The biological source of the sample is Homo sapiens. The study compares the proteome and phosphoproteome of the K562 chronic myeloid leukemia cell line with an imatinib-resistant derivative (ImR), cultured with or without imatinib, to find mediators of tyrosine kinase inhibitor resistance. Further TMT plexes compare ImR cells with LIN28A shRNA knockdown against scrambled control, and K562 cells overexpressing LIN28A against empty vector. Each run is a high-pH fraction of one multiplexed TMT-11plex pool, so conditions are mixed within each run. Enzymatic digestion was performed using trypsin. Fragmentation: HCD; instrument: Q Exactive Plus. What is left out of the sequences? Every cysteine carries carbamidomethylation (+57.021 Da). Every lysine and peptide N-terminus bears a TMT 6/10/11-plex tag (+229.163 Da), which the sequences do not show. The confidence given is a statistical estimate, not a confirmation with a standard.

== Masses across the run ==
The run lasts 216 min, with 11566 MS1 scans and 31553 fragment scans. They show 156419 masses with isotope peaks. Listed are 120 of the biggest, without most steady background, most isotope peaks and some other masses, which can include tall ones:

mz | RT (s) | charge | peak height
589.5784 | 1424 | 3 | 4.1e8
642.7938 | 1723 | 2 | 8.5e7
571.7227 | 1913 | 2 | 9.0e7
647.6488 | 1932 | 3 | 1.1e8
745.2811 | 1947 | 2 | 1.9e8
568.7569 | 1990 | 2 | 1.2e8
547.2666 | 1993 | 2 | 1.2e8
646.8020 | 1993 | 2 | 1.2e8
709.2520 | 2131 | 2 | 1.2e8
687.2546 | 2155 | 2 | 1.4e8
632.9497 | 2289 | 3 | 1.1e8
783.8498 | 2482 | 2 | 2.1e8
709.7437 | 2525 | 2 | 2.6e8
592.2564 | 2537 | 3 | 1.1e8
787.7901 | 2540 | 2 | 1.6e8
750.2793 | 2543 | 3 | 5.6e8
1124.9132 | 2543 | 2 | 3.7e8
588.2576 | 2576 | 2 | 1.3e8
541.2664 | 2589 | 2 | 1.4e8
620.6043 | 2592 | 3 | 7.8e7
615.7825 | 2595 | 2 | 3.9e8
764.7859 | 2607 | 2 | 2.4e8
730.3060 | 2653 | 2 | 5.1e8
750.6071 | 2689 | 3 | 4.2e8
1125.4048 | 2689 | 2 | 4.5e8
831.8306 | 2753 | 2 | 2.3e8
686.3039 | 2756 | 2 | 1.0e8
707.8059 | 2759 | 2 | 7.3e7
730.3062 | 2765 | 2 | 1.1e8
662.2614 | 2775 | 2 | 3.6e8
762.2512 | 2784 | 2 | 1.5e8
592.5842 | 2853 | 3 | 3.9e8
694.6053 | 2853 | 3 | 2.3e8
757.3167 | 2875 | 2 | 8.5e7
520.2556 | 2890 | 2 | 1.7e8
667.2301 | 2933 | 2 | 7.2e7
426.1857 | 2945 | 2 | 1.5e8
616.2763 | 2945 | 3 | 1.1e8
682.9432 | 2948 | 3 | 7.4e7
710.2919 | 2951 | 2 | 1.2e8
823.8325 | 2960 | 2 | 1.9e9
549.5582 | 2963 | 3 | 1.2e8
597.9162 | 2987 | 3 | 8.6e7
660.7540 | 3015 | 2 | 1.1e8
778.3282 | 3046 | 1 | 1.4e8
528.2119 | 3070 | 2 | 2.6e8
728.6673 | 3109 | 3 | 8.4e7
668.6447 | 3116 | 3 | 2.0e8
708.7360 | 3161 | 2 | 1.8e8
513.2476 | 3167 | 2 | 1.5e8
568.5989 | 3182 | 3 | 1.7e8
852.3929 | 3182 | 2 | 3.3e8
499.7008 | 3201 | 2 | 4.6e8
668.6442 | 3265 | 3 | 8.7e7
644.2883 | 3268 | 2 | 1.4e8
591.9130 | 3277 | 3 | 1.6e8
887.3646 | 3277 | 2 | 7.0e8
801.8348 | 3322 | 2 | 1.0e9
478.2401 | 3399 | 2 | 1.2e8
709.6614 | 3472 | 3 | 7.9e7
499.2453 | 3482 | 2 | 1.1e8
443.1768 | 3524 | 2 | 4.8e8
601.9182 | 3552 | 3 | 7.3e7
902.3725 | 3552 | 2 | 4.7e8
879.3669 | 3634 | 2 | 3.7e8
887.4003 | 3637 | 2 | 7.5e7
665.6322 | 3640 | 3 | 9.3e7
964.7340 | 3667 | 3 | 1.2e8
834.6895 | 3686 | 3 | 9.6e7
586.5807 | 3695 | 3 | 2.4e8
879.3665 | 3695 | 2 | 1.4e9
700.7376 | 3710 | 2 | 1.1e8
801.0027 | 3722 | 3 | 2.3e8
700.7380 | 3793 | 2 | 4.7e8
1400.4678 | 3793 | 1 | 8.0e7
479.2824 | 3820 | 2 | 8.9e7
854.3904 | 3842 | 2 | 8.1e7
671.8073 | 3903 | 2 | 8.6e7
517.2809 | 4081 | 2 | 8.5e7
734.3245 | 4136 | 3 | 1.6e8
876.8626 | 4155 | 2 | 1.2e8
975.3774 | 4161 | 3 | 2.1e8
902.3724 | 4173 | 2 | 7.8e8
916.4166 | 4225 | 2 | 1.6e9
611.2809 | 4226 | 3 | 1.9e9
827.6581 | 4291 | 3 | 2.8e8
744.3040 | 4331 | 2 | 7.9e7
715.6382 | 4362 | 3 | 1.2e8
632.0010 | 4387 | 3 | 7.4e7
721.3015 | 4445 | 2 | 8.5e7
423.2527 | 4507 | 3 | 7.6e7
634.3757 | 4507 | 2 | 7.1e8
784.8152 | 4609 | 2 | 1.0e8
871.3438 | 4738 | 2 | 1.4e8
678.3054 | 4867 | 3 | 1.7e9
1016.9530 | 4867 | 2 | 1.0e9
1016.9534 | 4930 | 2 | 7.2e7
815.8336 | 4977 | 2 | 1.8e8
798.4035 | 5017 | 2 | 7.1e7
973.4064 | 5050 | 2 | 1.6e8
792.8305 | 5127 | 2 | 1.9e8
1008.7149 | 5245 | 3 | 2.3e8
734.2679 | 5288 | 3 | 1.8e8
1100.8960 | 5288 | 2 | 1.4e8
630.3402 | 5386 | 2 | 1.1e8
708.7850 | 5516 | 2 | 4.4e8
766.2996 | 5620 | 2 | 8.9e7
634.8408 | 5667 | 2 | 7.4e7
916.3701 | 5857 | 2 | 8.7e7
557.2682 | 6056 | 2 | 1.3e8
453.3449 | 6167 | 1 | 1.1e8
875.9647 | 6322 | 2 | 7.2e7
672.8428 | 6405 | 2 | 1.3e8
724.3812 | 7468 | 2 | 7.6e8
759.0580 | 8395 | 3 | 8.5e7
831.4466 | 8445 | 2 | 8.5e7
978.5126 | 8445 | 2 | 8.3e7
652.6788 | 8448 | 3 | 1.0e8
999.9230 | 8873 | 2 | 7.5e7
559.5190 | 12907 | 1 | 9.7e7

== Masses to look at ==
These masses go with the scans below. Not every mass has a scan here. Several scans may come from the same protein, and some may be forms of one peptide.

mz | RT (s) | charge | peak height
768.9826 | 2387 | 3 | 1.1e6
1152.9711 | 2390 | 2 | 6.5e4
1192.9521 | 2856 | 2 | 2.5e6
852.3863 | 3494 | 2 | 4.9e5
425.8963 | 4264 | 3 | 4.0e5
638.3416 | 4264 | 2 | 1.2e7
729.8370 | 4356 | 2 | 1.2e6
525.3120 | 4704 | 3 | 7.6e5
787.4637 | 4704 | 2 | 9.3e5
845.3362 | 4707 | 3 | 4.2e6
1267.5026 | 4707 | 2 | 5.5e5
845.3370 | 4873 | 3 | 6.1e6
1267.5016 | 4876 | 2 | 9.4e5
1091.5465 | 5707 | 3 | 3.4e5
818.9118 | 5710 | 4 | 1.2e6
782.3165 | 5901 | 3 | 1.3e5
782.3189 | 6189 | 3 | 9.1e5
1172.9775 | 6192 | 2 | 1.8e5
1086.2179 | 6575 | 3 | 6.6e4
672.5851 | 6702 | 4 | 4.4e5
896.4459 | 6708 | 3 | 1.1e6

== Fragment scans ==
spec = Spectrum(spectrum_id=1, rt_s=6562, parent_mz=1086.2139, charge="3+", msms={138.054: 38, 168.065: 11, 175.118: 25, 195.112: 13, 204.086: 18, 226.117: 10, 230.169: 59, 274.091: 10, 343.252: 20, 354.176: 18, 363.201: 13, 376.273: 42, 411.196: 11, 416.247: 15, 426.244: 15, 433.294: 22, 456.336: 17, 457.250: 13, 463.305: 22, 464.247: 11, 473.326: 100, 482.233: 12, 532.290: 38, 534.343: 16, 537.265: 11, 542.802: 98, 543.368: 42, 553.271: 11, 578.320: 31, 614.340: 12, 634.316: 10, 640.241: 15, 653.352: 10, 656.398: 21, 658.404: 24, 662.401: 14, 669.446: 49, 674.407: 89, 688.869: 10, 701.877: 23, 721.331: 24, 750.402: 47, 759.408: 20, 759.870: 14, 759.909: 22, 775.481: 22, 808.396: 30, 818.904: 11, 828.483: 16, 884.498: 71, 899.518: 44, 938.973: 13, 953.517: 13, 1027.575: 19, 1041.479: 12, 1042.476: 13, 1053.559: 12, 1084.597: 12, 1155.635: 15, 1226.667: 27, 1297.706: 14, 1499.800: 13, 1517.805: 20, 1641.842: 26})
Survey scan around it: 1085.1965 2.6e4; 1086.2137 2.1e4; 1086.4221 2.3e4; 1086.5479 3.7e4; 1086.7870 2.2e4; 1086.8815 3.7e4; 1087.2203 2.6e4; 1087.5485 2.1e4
Possible sequences:
#1 LLSMPGAQGAAAAGSEPPPATTS(+79.97)PEGQPK: 95%
Matched peaks: 195.11 internal PP; 226.12 internal QP; 230.17 intact tag; 343.25 b1; 354.18 internal PGAQ; 363.20 internal PPPA; 376.27 y1; 411.20 internal PGAQG; 456.34 b2; 464.25 internal PPPAT; 473.33 y2; 482.23 internal PGAQGA; 543.37 b3; 656.40 b4-18; 658.40 y4; 674.41 b4; 759.41 y13-98^2+; 759.87 y12^2+; 759.91 y13-98^2+ 13C; 808.40 y13^2+; 828.48 b6; 884.50 y6; 899.52 b7; 953.52 y7-98; 1027.58 b8; 1053.56 precursor-98^3+; 1084.60 b9; 1155.64 b10; 1226.67 b11; 1297.71 b12; 1517.81 y13-98; 1641.84 b16

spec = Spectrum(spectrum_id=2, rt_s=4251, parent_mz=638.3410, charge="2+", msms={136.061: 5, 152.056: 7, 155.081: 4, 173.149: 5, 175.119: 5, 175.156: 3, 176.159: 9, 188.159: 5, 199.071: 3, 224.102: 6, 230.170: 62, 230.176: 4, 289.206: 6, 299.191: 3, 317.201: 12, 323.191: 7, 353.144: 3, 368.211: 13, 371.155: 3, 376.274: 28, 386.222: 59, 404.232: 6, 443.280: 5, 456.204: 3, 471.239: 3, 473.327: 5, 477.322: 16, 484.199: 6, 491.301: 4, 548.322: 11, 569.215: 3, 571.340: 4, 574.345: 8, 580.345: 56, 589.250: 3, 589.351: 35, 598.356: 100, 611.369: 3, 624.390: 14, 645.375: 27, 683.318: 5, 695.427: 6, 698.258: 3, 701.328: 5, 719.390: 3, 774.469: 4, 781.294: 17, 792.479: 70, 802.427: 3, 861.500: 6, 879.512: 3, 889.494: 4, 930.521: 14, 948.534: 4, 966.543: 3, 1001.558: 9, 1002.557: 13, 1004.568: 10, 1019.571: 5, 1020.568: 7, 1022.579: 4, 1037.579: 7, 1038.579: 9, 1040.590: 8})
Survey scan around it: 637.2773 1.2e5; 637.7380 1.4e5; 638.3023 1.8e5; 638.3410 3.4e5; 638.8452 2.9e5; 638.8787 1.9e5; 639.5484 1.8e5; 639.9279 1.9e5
Possible sequences:
#1 SS(+79.97)PAFTK: 98%
Matched peaks: 230.17 intact tag; 289.21 a1; 317.20 b1; 376.27 y1; 386.22 b2-98; 456.20 a2; 471.24 y6-18^2+; 477.32 y2; 484.20 b2; 589.35 precursor-98^2+; 624.39 y3; 695.43 y4; 774.47 y5-18; 792.48 y5; 802.43 b6-98; 861.50 y6-98

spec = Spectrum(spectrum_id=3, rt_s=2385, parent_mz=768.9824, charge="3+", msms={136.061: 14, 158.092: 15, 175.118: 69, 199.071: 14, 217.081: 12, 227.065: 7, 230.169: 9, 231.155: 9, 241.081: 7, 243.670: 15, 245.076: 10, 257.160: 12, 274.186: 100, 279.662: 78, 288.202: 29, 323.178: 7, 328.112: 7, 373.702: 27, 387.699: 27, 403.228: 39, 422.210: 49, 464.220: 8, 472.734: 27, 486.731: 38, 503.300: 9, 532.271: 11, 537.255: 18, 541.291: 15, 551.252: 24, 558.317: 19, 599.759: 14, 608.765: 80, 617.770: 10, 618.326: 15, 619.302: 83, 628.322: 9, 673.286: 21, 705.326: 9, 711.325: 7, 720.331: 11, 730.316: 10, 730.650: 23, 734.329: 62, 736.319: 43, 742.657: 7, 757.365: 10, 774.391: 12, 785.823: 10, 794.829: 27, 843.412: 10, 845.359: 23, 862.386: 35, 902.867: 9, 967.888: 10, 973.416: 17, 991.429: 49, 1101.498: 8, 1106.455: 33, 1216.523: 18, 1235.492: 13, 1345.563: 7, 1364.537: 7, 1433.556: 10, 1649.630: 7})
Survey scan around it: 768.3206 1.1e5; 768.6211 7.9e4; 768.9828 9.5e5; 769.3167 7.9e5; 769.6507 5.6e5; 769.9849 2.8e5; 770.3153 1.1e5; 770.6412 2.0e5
Possible sequences:
#1 RGDSES(+79.97)EEDEQDSEEVR: 99%
Matched peaks: 158.09 y1-17; 175.12 y1; 199.07 internal SE-18; 217.08 internal SE; 227.07 internal ED-18; 230.17 intact tag; 245.08 internal ED; 257.16 y2-17; 274.19 y2; 279.66 b3^2+; 323.18 b4^2+; 387.70 b5^2+; 403.23 y3; 422.21 b6-98^2+; 486.73 b7-98^2+; 532.27 y4; 541.29 b3-17; 551.25 b8-98^2+; 558.32 b3; 608.77 b9-98^2+; 619.30 y5; 628.32 b4-17; 673.29 b10-98^2+; 734.33 y6; 736.32 precursor-98^3+; 757.37 b5-17; 774.39 b5; 794.83 b12-98^2+; 843.41 b6-98; 845.36 y7-17; 862.39 y7; 902.87 b14-98^2+; 973.42 y8-18; 991.43 y8; 1101.50 b8-98; 1106.46 y9; 1216.52 b9-98; 1235.49 y10; 1345.56 b10-98; 1364.54 y11; 1433.56 y12-98; 1649.63 y14-98

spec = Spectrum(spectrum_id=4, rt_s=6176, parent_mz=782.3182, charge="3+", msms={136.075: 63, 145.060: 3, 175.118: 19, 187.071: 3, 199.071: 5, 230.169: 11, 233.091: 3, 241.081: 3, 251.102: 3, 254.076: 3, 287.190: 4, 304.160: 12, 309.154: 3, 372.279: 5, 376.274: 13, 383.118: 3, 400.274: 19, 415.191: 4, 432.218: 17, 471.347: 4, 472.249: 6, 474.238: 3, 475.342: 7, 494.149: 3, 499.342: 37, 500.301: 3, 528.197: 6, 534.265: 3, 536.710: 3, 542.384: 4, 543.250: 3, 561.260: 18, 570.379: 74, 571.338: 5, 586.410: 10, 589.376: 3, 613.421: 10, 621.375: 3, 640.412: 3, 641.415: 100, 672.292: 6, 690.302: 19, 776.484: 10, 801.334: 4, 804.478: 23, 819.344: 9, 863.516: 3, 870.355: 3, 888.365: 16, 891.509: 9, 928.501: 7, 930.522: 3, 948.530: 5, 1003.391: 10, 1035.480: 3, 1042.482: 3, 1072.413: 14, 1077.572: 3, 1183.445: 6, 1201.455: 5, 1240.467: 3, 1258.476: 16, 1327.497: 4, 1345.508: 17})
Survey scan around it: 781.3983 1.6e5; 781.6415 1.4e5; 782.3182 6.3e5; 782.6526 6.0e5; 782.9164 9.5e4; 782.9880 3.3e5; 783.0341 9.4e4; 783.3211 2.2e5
Possible sequences:
#1 GLVAAYSGES(+79.97)DS(+79.97)EEEQER: 99%
Matched peaks: 136.08 Y immonium; 145.06 internal SG; 175.12 y1; 187.07 internal GE; 230.17 intact tag; 233.09 internal YS-18; 251.10 internal YS; 287.19 b1; 304.16 y2; 372.28 a2; 400.27 b2; 415.19 y3-17; 432.22 y3; 471.35 a3; 499.34 b3; 542.38 a4; 543.25 y4-18; 561.26 y4; 570.38 b4; 613.42 a5; 641.42 b5; 672.29 y5-18; 690.30 y5; 776.48 a6; 801.33 y6-18; 804.48 b6; 819.34 y6; 863.52 a7; 888.37 y7-98; 891.51 b7; 930.52 b8-18; 948.53 b8; 1003.39 y8-98; 1077.57 b9

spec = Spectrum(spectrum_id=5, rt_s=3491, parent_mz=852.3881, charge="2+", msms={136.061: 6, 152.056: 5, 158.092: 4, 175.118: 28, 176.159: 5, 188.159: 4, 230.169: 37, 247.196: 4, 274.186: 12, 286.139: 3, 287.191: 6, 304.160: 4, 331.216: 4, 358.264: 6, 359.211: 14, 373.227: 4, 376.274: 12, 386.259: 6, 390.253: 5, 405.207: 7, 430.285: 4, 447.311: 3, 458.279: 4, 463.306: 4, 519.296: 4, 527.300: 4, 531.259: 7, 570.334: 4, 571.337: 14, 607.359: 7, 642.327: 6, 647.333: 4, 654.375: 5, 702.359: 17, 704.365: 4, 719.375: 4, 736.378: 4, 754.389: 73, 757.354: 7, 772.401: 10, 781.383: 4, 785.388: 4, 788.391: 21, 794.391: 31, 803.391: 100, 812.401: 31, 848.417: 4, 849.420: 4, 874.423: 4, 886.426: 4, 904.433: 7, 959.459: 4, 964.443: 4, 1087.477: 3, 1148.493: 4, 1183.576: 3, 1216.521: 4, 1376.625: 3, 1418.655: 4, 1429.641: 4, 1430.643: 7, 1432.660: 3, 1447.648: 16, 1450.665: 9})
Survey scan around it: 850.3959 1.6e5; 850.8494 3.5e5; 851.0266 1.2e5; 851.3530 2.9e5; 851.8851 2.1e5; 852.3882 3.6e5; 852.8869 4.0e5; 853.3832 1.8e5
Possible sequences:
#1 GVSNDTSS(+79.97)LETER: 60%
#2 GVSNDTS(+79.97)SLETER: 25%
#3 GVSNDT(+79.97)SSLETER: 15%
Same sequence; the site is what is uncertain.
Matched peaks (first sequence): 158.09 y1-17; 175.12 y1; 230.17 intact tag; 287.19 b1; 304.16 y2; 358.26 a2; 386.26 b2; 405.21 y3; 647.33 y5; 702.36 b5; 785.39 b6-18; 803.39 precursor-98^2+; 904.43 y8-98; 959.46 b8-98

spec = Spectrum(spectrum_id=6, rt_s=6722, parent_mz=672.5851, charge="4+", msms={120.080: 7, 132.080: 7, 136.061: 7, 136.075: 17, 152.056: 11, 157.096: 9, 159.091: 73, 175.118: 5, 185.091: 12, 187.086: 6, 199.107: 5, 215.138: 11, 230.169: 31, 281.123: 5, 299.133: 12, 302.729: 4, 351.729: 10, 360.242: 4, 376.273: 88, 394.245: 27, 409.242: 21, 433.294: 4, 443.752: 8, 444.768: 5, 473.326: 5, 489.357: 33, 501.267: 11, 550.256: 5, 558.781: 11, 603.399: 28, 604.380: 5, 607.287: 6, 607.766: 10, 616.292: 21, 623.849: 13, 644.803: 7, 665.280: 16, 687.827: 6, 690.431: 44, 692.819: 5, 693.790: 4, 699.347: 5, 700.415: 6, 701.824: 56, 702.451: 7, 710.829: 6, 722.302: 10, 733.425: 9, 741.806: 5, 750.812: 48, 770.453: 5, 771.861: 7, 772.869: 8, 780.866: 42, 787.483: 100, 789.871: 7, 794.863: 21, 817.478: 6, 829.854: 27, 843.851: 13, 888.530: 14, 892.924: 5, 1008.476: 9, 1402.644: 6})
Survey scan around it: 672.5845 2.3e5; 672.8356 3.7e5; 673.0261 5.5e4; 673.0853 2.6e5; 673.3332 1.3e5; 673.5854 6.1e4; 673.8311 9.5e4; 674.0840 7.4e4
Possible sequences:
#1 KDDS(+79.97)DDDGGGWITPSNIK: 99%
Matched peaks: 157.10 internal PS-28; 159.09 W immonium; 185.09 internal PS; 199.11 internal TP; 215.14 internal IT; 230.17 intact tag; 281.12 internal PSN-18; 299.13 internal PSN; 351.73 b2^2+; 376.27 y1; 394.25 y5^2+; 409.24 b3^2+; 443.75 b4-98^2+; 444.77 y6^2+; 489.36 y2; 501.27 b5-98^2+; 550.26 b5^2+; 558.78 b6-98^2+; 603.40 y3; 607.77 b6^2+; 616.29 b7-98^2+; 644.80 b8-98^2+; 665.28 b7^2+; 690.43 y4; 693.79 b8^2+; 701.82 b10-98^2+; 702.45 b2; 722.30 b9^2+; 741.81 b10-18^2+; 750.81 b10^2+; 770.45 y5-17; 787.48 y5; 794.86 b11-98^2+; 817.48 b3; 843.85 b11^2+; 888.53 y6; 1402.64 b10-98

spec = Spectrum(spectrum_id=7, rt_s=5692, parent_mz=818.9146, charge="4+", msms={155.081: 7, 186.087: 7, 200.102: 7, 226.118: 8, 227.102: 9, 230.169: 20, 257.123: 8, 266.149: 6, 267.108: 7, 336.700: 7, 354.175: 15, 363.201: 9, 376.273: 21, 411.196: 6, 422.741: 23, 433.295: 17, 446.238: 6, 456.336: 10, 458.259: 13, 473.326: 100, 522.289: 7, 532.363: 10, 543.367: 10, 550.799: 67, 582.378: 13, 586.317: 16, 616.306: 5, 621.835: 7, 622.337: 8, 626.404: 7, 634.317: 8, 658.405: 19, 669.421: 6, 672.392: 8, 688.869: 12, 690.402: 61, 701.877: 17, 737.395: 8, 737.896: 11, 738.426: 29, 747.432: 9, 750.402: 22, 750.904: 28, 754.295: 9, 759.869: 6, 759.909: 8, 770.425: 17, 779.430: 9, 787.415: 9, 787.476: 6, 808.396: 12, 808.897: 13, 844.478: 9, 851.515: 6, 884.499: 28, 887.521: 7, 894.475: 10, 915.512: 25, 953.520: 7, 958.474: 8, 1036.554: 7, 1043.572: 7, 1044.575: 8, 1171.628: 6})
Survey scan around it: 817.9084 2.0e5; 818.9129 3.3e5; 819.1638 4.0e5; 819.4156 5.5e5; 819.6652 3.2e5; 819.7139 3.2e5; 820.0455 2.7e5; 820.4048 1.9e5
Relative to scan 1, the neutral mass is about 16.01 Da heavier. Shared peaks include that scan's b2, b3, y1, y2, y4, y6, y12^2+ and y13^2+. Moved by the same mass: that scan's b4 to 690.40, b6 to 844.48, b7 to 915.51, b8 to 1043.57, b10 to 1171.63.
Possible sequences:
#1 LLSM(+15.99)PGAQGAAAAGSEPPPATTS(+79.97)PEGQPK: 95%
Matched peaks: 200.10 internal GAA; 226.12 internal PGA; 230.17 intact tag; 257.12 internal GAQ; 266.15 internal PPA; 354.18 internal PGAQ; 363.20 internal PPPA; 376.27 y1; 411.20 internal PGAQG; 456.34 b2; 473.33 y2; 543.37 b3; 626.40 b4-64; 658.41 y4; 672.39 b4-18; 690.40 b4; 759.87 y12^2+; 770.43 y5-17; 808.40 y13^2+; 808.90 y13^2+ 13C; 844.48 b6; 851.52 b7-64; 884.50 y6; 887.52 a7; 915.51 b7; 953.52 y7-98; 1043.57 b8; 1044.58 b8 13C; 1171.63 b10

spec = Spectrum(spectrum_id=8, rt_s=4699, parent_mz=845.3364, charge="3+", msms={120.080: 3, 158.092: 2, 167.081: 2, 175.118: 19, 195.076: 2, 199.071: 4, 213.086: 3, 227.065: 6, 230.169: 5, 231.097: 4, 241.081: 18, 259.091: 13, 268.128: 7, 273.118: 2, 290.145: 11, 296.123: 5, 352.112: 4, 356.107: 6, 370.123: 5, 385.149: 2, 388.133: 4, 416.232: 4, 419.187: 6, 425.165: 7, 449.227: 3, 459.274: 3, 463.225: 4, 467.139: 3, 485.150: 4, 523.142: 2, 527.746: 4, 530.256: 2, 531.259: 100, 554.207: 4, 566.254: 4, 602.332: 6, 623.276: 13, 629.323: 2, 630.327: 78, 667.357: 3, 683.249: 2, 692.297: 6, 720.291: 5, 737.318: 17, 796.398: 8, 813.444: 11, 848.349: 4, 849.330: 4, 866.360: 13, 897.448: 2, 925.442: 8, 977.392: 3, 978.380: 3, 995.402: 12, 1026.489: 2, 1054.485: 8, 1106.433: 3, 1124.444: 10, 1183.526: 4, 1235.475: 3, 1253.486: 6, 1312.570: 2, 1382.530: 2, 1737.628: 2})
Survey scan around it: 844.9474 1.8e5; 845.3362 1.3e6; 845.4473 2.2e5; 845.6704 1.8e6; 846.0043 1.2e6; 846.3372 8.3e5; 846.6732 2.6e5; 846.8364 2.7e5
Possible sequences:
#1 GEDVPS(+79.97)EEEEEEENGFEDR: 99%
Matched peaks: 120.08 F immonium; 158.09 y1-17; 175.12 y1; 230.17 intact tag; 231.10 internal EE-28; 241.08 internal EE-18; 259.09 internal EE; 273.12 y2-17; 290.15 y2; 370.12 internal EEE-18; 388.13 internal EEE; 416.23 b2; 419.19 y3; 523.14 internal PS(+79.97)EE; 531.26 b3; 554.21 y9-17^2+; 566.25 y4; 602.33 a4; 623.28 y5; 630.33 b4; 683.25 y11-17^2+; 720.29 y6-17; 737.32 y6; 796.40 b6-98; 848.35 y7-18; 849.33 y7-17; 866.36 y7; 925.44 b7-98; 977.39 y8-18; 978.38 y8-17; 995.40 y8; 1054.49 b8-98; 1106.43 y9-18; 1124.44 y9; 1183.53 b9-98; 1235.48 y10-18; 1253.49 y10; 1312.57 b10-98; 1382.53 y11

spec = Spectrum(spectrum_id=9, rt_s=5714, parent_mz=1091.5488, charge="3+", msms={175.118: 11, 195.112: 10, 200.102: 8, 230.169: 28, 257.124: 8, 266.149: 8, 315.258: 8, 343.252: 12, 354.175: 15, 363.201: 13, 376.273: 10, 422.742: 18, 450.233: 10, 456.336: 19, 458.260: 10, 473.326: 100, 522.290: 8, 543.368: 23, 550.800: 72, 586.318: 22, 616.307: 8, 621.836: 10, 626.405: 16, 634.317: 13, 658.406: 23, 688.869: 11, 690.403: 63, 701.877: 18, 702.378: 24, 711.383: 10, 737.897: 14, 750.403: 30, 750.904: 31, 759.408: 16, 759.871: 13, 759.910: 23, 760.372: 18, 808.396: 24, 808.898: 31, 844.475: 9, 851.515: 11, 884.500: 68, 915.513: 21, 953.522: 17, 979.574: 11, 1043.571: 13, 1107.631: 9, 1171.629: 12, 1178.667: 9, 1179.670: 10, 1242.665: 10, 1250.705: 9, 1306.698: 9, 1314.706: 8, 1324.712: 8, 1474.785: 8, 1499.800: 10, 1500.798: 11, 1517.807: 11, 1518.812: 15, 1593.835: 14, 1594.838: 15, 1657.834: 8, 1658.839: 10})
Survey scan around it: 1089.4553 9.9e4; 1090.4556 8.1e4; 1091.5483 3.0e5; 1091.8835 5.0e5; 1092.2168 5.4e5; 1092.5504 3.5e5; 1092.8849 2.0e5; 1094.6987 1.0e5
Same neutral mass as scan 7, in a different charge state and at about the same time. Recurring here: that scan's b8, b10, y1, y2, y4, y6, y12^2+ and y13^2+.
Possible sequences:
#1 LLSM(+15.99)PGAQGAAAAGSEPPPATTS(+79.97)PEGQPK: 95%
Matched peaks: 195.11 internal PP; 200.10 internal AQ; 230.17 intact tag; 257.12 internal GAQ; 266.15 internal PPA; 315.26 a1; 343.25 b1; 354.18 internal PGAQ; 363.20 internal PPPA; 376.27 y1; 456.34 b2; 473.33 y2; 543.37 b3; 626.41 b4-64; 658.41 y4; 690.40 b4; 759.41 y13-98^2+; 759.87 y12^2+; 759.91 y13-98^2+ 13C; 760.37 y12^2+ 13C; 808.40 y13^2+; 808.90 y13^2+ 13C; 844.48 b6; 851.52 b7-64; 884.50 y6; 915.51 b7; 953.52 y7-98; 979.57 b8-64; 1043.57 b8; 1107.63 b10-64; 1171.63 b10; 1178.67 b11-64; 1179.67 b11-64 13C; 1242.67 b11; 1517.81 y13-98; 1518.81 y13-98 13C; 1593.84 b16-64; 1594.84 b16-64 13C; 1657.83 b16; 1658.84 b16 13C

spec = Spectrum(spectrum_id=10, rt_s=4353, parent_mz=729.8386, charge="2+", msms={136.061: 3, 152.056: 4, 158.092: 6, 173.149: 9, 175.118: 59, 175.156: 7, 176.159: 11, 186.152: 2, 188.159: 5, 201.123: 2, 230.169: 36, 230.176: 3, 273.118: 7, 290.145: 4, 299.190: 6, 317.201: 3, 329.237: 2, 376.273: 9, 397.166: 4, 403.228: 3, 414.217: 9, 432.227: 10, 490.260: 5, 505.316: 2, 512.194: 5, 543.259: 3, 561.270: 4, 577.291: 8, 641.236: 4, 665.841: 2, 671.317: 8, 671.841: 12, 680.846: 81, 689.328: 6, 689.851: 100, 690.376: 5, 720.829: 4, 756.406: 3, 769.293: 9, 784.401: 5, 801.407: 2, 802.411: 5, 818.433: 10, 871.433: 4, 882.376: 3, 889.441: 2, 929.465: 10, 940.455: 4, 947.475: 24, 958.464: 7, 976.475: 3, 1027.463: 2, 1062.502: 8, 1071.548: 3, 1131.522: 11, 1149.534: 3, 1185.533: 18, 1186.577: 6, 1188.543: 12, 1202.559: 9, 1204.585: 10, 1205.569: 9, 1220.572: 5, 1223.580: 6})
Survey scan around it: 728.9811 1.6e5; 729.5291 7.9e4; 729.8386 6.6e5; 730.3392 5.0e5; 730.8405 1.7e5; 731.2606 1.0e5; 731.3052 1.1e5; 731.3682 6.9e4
Possible sequences:
#1 S(+79.97)DEQLSSLDR: 99%
Matched peaks: 158.09 y1-17; 175.12 y1; 201.12 internal LS; 230.17 intact tag; 273.12 y2-17; 290.15 y2; 397.17 b1; 403.23 y3; 414.22 b2-98; 490.26 y4; 512.19 b2; 543.26 b3-98; 577.29 y5; 641.24 b3; 671.32 b4-98; 680.85 precursor-98^2+; 690.38 y6; 720.83 precursor-18^2+; 769.29 b4; 784.40 b5-98; 801.41 y7-17; 818.43 y7; 871.43 b6-98; 882.38 b5; 929.47 y8-18; 947.48 y8; 958.46 b7-98; 1062.50 y9; 1071.55 b8-98; 1186.58 b9-98

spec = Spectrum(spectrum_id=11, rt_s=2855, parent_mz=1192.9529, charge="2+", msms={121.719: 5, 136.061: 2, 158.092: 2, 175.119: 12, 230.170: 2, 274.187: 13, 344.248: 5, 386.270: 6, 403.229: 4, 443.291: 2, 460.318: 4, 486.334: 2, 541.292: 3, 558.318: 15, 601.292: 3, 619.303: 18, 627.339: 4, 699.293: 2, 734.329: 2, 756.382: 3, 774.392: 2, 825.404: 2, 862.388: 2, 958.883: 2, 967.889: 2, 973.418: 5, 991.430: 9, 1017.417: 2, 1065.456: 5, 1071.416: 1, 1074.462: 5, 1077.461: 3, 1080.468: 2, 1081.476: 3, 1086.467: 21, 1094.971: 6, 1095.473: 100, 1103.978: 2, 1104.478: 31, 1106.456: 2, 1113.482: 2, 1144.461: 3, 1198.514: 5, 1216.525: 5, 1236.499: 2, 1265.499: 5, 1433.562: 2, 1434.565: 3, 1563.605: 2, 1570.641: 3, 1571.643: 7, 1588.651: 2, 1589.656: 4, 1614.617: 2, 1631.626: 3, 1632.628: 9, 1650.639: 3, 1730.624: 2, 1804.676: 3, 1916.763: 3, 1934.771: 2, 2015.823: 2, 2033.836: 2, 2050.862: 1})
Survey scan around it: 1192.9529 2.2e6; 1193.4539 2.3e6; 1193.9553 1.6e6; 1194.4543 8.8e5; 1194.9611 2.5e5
Compared with scan 3, this peptide measures about 79.97 Da heavier. Recurring here: scan 3's y1, y2, y3, y5, y6, y7, y8 and y9.
Possible sequences:
#1 RGDS(+79.97)ES(+79.97)EEDEQDSEEVR: 99%
Matched peaks: 158.09 y1-17; 175.12 y1; 230.17 intact tag; 274.19 y2; 386.27 b1; 403.23 y3; 443.29 b2; 541.29 b3-17; 558.32 b3; 601.29 y5-18; 619.30 y5; 627.34 b4-98; 734.33 y6; 756.38 b5-98; 862.39 y7; 973.42 y8-18; 991.43 y8; 1106.46 y9; 1433.56 y12-98; 1434.57 y12-98 13C

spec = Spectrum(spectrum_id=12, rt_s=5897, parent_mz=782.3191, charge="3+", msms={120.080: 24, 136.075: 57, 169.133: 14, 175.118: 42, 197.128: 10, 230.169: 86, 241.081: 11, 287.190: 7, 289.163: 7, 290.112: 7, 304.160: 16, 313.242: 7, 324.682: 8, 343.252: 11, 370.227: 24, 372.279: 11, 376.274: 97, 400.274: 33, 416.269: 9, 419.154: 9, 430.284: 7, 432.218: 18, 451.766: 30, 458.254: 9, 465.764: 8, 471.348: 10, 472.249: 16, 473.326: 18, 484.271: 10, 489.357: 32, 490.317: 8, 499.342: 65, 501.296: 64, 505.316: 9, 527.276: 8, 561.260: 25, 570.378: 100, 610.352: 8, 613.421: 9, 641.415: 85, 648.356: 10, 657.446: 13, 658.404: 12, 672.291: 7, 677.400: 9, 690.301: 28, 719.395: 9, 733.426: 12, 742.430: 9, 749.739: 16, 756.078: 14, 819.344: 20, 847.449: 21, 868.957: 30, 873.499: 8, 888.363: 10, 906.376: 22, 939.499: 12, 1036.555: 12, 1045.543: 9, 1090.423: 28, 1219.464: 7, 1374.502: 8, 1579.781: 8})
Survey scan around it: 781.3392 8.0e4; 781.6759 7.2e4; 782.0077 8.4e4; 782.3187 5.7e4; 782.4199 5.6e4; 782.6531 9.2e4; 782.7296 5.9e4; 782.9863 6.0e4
Same precursor as scan 4, but 5 min earlier. A modification may sit on another residue here, which would move the fragments between the two sites. Shared peaks include scan 4's b4, b5, y1, y2, y3, y4, y5 and y6.
Possible sequences:
#1 GLVAAYS(+79.97)GES(+79.97)DSEEEQER: 90%
#2 GLVAAYS(+79.97)GESDS(+79.97)EEEQER: 5%
Same sequence; the site is what is uncertain.
Matched peaks (first sequence): 136.08 Y immonium; 175.12 y1; 230.17 intact tag; 287.19 b1; 304.16 y2; 372.28 a2; 400.27 b2; 432.22 y3; 471.35 a3; 499.34 b3; 561.26 y4; 570.38 b4; 613.42 a5; 641.42 b5; 672.29 y5-18; 690.30 y5; 819.34 y6; 873.50 b7-98; 888.36 y7-18; 906.38 y7; 1090.42 y9-98; 1219.46 y10-98

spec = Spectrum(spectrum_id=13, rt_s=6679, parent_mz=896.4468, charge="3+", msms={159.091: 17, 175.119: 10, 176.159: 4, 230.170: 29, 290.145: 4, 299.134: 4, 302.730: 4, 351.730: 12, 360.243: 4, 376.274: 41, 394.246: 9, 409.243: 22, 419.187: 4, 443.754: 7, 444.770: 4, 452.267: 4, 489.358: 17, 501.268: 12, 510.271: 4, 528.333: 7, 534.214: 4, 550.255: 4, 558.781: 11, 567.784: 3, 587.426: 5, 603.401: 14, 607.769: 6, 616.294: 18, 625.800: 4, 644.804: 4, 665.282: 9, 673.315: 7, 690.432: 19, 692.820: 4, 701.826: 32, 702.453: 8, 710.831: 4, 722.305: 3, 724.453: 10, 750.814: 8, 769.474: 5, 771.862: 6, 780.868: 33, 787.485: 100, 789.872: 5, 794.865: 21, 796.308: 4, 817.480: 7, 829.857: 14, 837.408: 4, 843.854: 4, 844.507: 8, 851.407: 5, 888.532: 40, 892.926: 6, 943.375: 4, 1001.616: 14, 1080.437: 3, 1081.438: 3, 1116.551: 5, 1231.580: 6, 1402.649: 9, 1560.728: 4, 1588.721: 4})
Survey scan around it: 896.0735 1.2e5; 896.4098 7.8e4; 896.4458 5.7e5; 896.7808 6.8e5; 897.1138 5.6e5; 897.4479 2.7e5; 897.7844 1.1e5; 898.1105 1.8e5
The same neutral mass as scan 6, at another charge. Shared peaks include that scan's y1, y2, y3, y4, y5, y5^2+, y6 and y6^2+.
Possible sequences:
#1 KDDS(+79.97)DDDGGGWITPSNIK: 99%
Matched peaks: 159.09 W immonium; 230.17 intact tag; 299.13 internal PSN; 351.73 b2^2+; 376.27 y1; 394.25 y5^2+; 409.24 b3^2+; 443.75 b4-98^2+; 444.77 y6^2+; 489.36 y2; 501.27 b5-98^2+; 550.26 b5^2+; 558.78 b6-98^2+; 587.43 b1; 603.40 y3; 607.77 b6^2+; 616.29 b7-98^2+; 644.80 b8-98^2+; 665.28 b7^2+; 673.32 b9-98^2+; 690.43 y4; 701.83 b10-98^2+; 702.45 b2; 722.31 b9^2+; 750.81 b10^2+; 769.47 y5-18; 787.49 y5; 794.87 b11-98^2+; 817.48 b3; 843.85 b11^2+; 851.41 b12-98^2+; 888.53 y6; 1001.62 y7; 1116.55 b6-98; 1231.58 b7-98; 1402.65 b10-98; 1588.72 b11-98

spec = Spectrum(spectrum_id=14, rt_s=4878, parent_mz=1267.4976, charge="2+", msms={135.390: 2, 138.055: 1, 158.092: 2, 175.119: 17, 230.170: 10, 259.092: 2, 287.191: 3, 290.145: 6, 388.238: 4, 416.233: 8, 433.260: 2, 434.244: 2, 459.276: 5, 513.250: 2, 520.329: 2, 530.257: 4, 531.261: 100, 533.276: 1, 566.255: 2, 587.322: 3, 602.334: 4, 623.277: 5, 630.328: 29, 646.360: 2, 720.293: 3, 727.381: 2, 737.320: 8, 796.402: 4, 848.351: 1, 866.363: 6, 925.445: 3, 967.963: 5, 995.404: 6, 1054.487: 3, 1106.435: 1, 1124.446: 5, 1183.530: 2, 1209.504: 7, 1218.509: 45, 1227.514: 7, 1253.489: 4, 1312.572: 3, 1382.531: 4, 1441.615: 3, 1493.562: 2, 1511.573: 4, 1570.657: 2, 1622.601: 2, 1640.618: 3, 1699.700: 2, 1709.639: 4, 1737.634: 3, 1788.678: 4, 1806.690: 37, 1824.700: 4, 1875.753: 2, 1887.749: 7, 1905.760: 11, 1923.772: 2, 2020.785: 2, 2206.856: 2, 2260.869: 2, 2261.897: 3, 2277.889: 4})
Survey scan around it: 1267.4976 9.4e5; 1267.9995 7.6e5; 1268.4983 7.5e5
The same neutral mass as scan 8, at another charge, but 3 min later. Shared peaks include that scan's y4, y5, y6, y7, y8, y9, y10 and y11.
Possible sequences:
#1 GEDVPS(+79.97)EEEEEEENGFEDR: 99%
Matched peaks: 158.09 y1-17; 175.12 y1; 230.17 intact tag; 259.09 internal EE; 287.19 b1; 290.15 y2; 388.24 a2; 416.23 b2; 513.25 b3-18; 531.26 b3; 566.26 y4; 602.33 a4; 623.28 y5; 630.33 b4; 720.29 y6-17; 727.38 b5; 737.32 y6; 796.40 b6-98; 848.35 y7-18; 866.36 y7; 925.45 b7-98; 995.40 y8; 1054.49 b8-98; 1106.44 y9-18; 1124.45 y9; 1183.53 b9-98; 1218.51 precursor-98^2+; 1253.49 y10; 1312.57 b10-98; 1382.53 y11; 1441.62 b11-98; 1493.56 y12-18; 1511.57 y12; 1570.66 b12-98; 1622.60 y13-18; 1640.62 y13; 1699.70 b13-98; 1709.64 y14-98; 1806.69 y15-98; 1905.76 y16-98; 2020.79 y17-98; 2261.90 b18-98

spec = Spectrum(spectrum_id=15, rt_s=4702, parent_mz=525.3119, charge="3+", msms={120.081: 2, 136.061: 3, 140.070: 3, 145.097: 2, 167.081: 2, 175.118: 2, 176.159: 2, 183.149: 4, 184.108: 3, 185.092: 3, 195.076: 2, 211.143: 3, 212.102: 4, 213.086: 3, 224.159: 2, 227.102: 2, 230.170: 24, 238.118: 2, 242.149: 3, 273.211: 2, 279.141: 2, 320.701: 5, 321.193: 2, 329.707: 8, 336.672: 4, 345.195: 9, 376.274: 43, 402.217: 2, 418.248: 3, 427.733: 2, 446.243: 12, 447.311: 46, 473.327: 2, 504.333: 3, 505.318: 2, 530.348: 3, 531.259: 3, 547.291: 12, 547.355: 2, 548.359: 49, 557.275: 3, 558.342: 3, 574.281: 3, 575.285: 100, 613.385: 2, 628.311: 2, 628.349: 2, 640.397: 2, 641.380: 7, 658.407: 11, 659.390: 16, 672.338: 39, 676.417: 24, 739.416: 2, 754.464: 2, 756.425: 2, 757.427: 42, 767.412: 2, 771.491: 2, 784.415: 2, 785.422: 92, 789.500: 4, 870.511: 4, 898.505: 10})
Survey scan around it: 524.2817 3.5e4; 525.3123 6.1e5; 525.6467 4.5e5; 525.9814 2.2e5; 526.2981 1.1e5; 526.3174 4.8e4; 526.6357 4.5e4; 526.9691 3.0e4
Possible sequences:
#1 DTEPLIQTAK: 99%
Matched peaks: 183.15 internal PL-28; 211.14 internal PL; 224.16 y2^2+; 227.10 internal EP; 230.17 intact tag; 242.15 internal IQ; 329.71 y4-18^2+; 345.20 b1; 376.27 y1; 418.25 a2; 446.24 b2; 447.31 y2; 530.35 y3-18; 547.29 a3; 548.36 y3; 557.28 b3-18; 575.29 b3; 658.41 y4-18; 659.39 y4-17; 672.34 b4; 676.42 y4; 757.43 a5; 767.41 b5-18; 771.49 y5-18; 785.42 b5; 789.50 y5; 870.51 a6; 898.51 b6

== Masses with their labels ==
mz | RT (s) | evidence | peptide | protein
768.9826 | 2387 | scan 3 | RGDSES(+79.97)EEDEQDSEEVR | C9orf78
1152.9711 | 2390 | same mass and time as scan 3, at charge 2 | RGDSES(+79.97)EEDEQDSEEVR | C9orf78
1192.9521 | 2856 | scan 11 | RGDS(+79.97)ES(+79.97)EEDEQDSEEVR | C9orf78
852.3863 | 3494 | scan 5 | GVSNDTSS(+79.97)LETER (site uncertain) | EHMT2
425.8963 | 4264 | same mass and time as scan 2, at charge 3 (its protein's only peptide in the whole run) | SS(+79.97)PAFTK | YOD1 (rests on one peptide)
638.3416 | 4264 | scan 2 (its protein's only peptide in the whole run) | SS(+79.97)PAFTK | YOD1 (rests on one peptide)
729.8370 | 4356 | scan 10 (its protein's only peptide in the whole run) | S(+79.97)DEQLSSLDR | RAPGEF1 (rests on one peptide)
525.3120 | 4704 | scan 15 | DTEPLIQTAK | CCT5
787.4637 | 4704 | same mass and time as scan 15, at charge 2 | DTEPLIQTAK | CCT5
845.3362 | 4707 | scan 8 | GEDVPS(+79.97)EEEEEEENGFEDR | NOB1
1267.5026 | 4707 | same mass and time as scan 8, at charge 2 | GEDVPS(+79.97)EEEEEEENGFEDR | NOB1
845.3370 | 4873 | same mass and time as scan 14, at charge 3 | GEDVPS(+79.97)EEEEEEENGFEDR | NOB1
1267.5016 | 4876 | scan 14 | GEDVPS(+79.97)EEEEEEENGFEDR | NOB1
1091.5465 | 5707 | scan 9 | LLSM(+15.99)PGAQGAAAAGSEPPPATTS(+79.97)PEGQPK | EHMT2
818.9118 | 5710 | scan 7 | LLSM(+15.99)PGAQGAAAAGSEPPPATTS(+79.97)PEGQPK | EHMT2
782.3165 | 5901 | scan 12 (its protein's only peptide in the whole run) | GLVAAYS(+79.97)GES(+79.97)DSEEEQER (site uncertain) | RBM10 (rests on one peptide)
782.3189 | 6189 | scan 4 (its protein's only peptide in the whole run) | GLVAAYSGES(+79.97)DS(+79.97)EEEQER | RBM10 (rests on one peptide)
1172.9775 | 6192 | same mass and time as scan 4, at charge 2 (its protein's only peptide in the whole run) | GLVAAYSGES(+79.97)DS(+79.97)EEEQER | RBM10 (rests on one peptide)
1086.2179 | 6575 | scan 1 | LLSMPGAQGAAAAGSEPPPATTS(+79.97)PEGQPK | EHMT2
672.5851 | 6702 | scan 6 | KDDS(+79.97)DDDGGGWITPSNIK | NOB1
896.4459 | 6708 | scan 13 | KDDS(+79.97)DDDGGGWITPSNIK | NOB1

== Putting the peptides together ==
- Scans 1, 5, 7 and 9: 2 peptides of Histone-lysine N-methyltransferase EHMT2 (EHMT2, Q96KQ7). These scans cover residues 151-179 and 406-418 of its 1210 residues.
- Scans 6, 8, 13 and 14: 2 peptides of RNA-binding protein NOB1 (NOB1, Q9ULX3). These scans cover residues 179-215 of its 412 residues.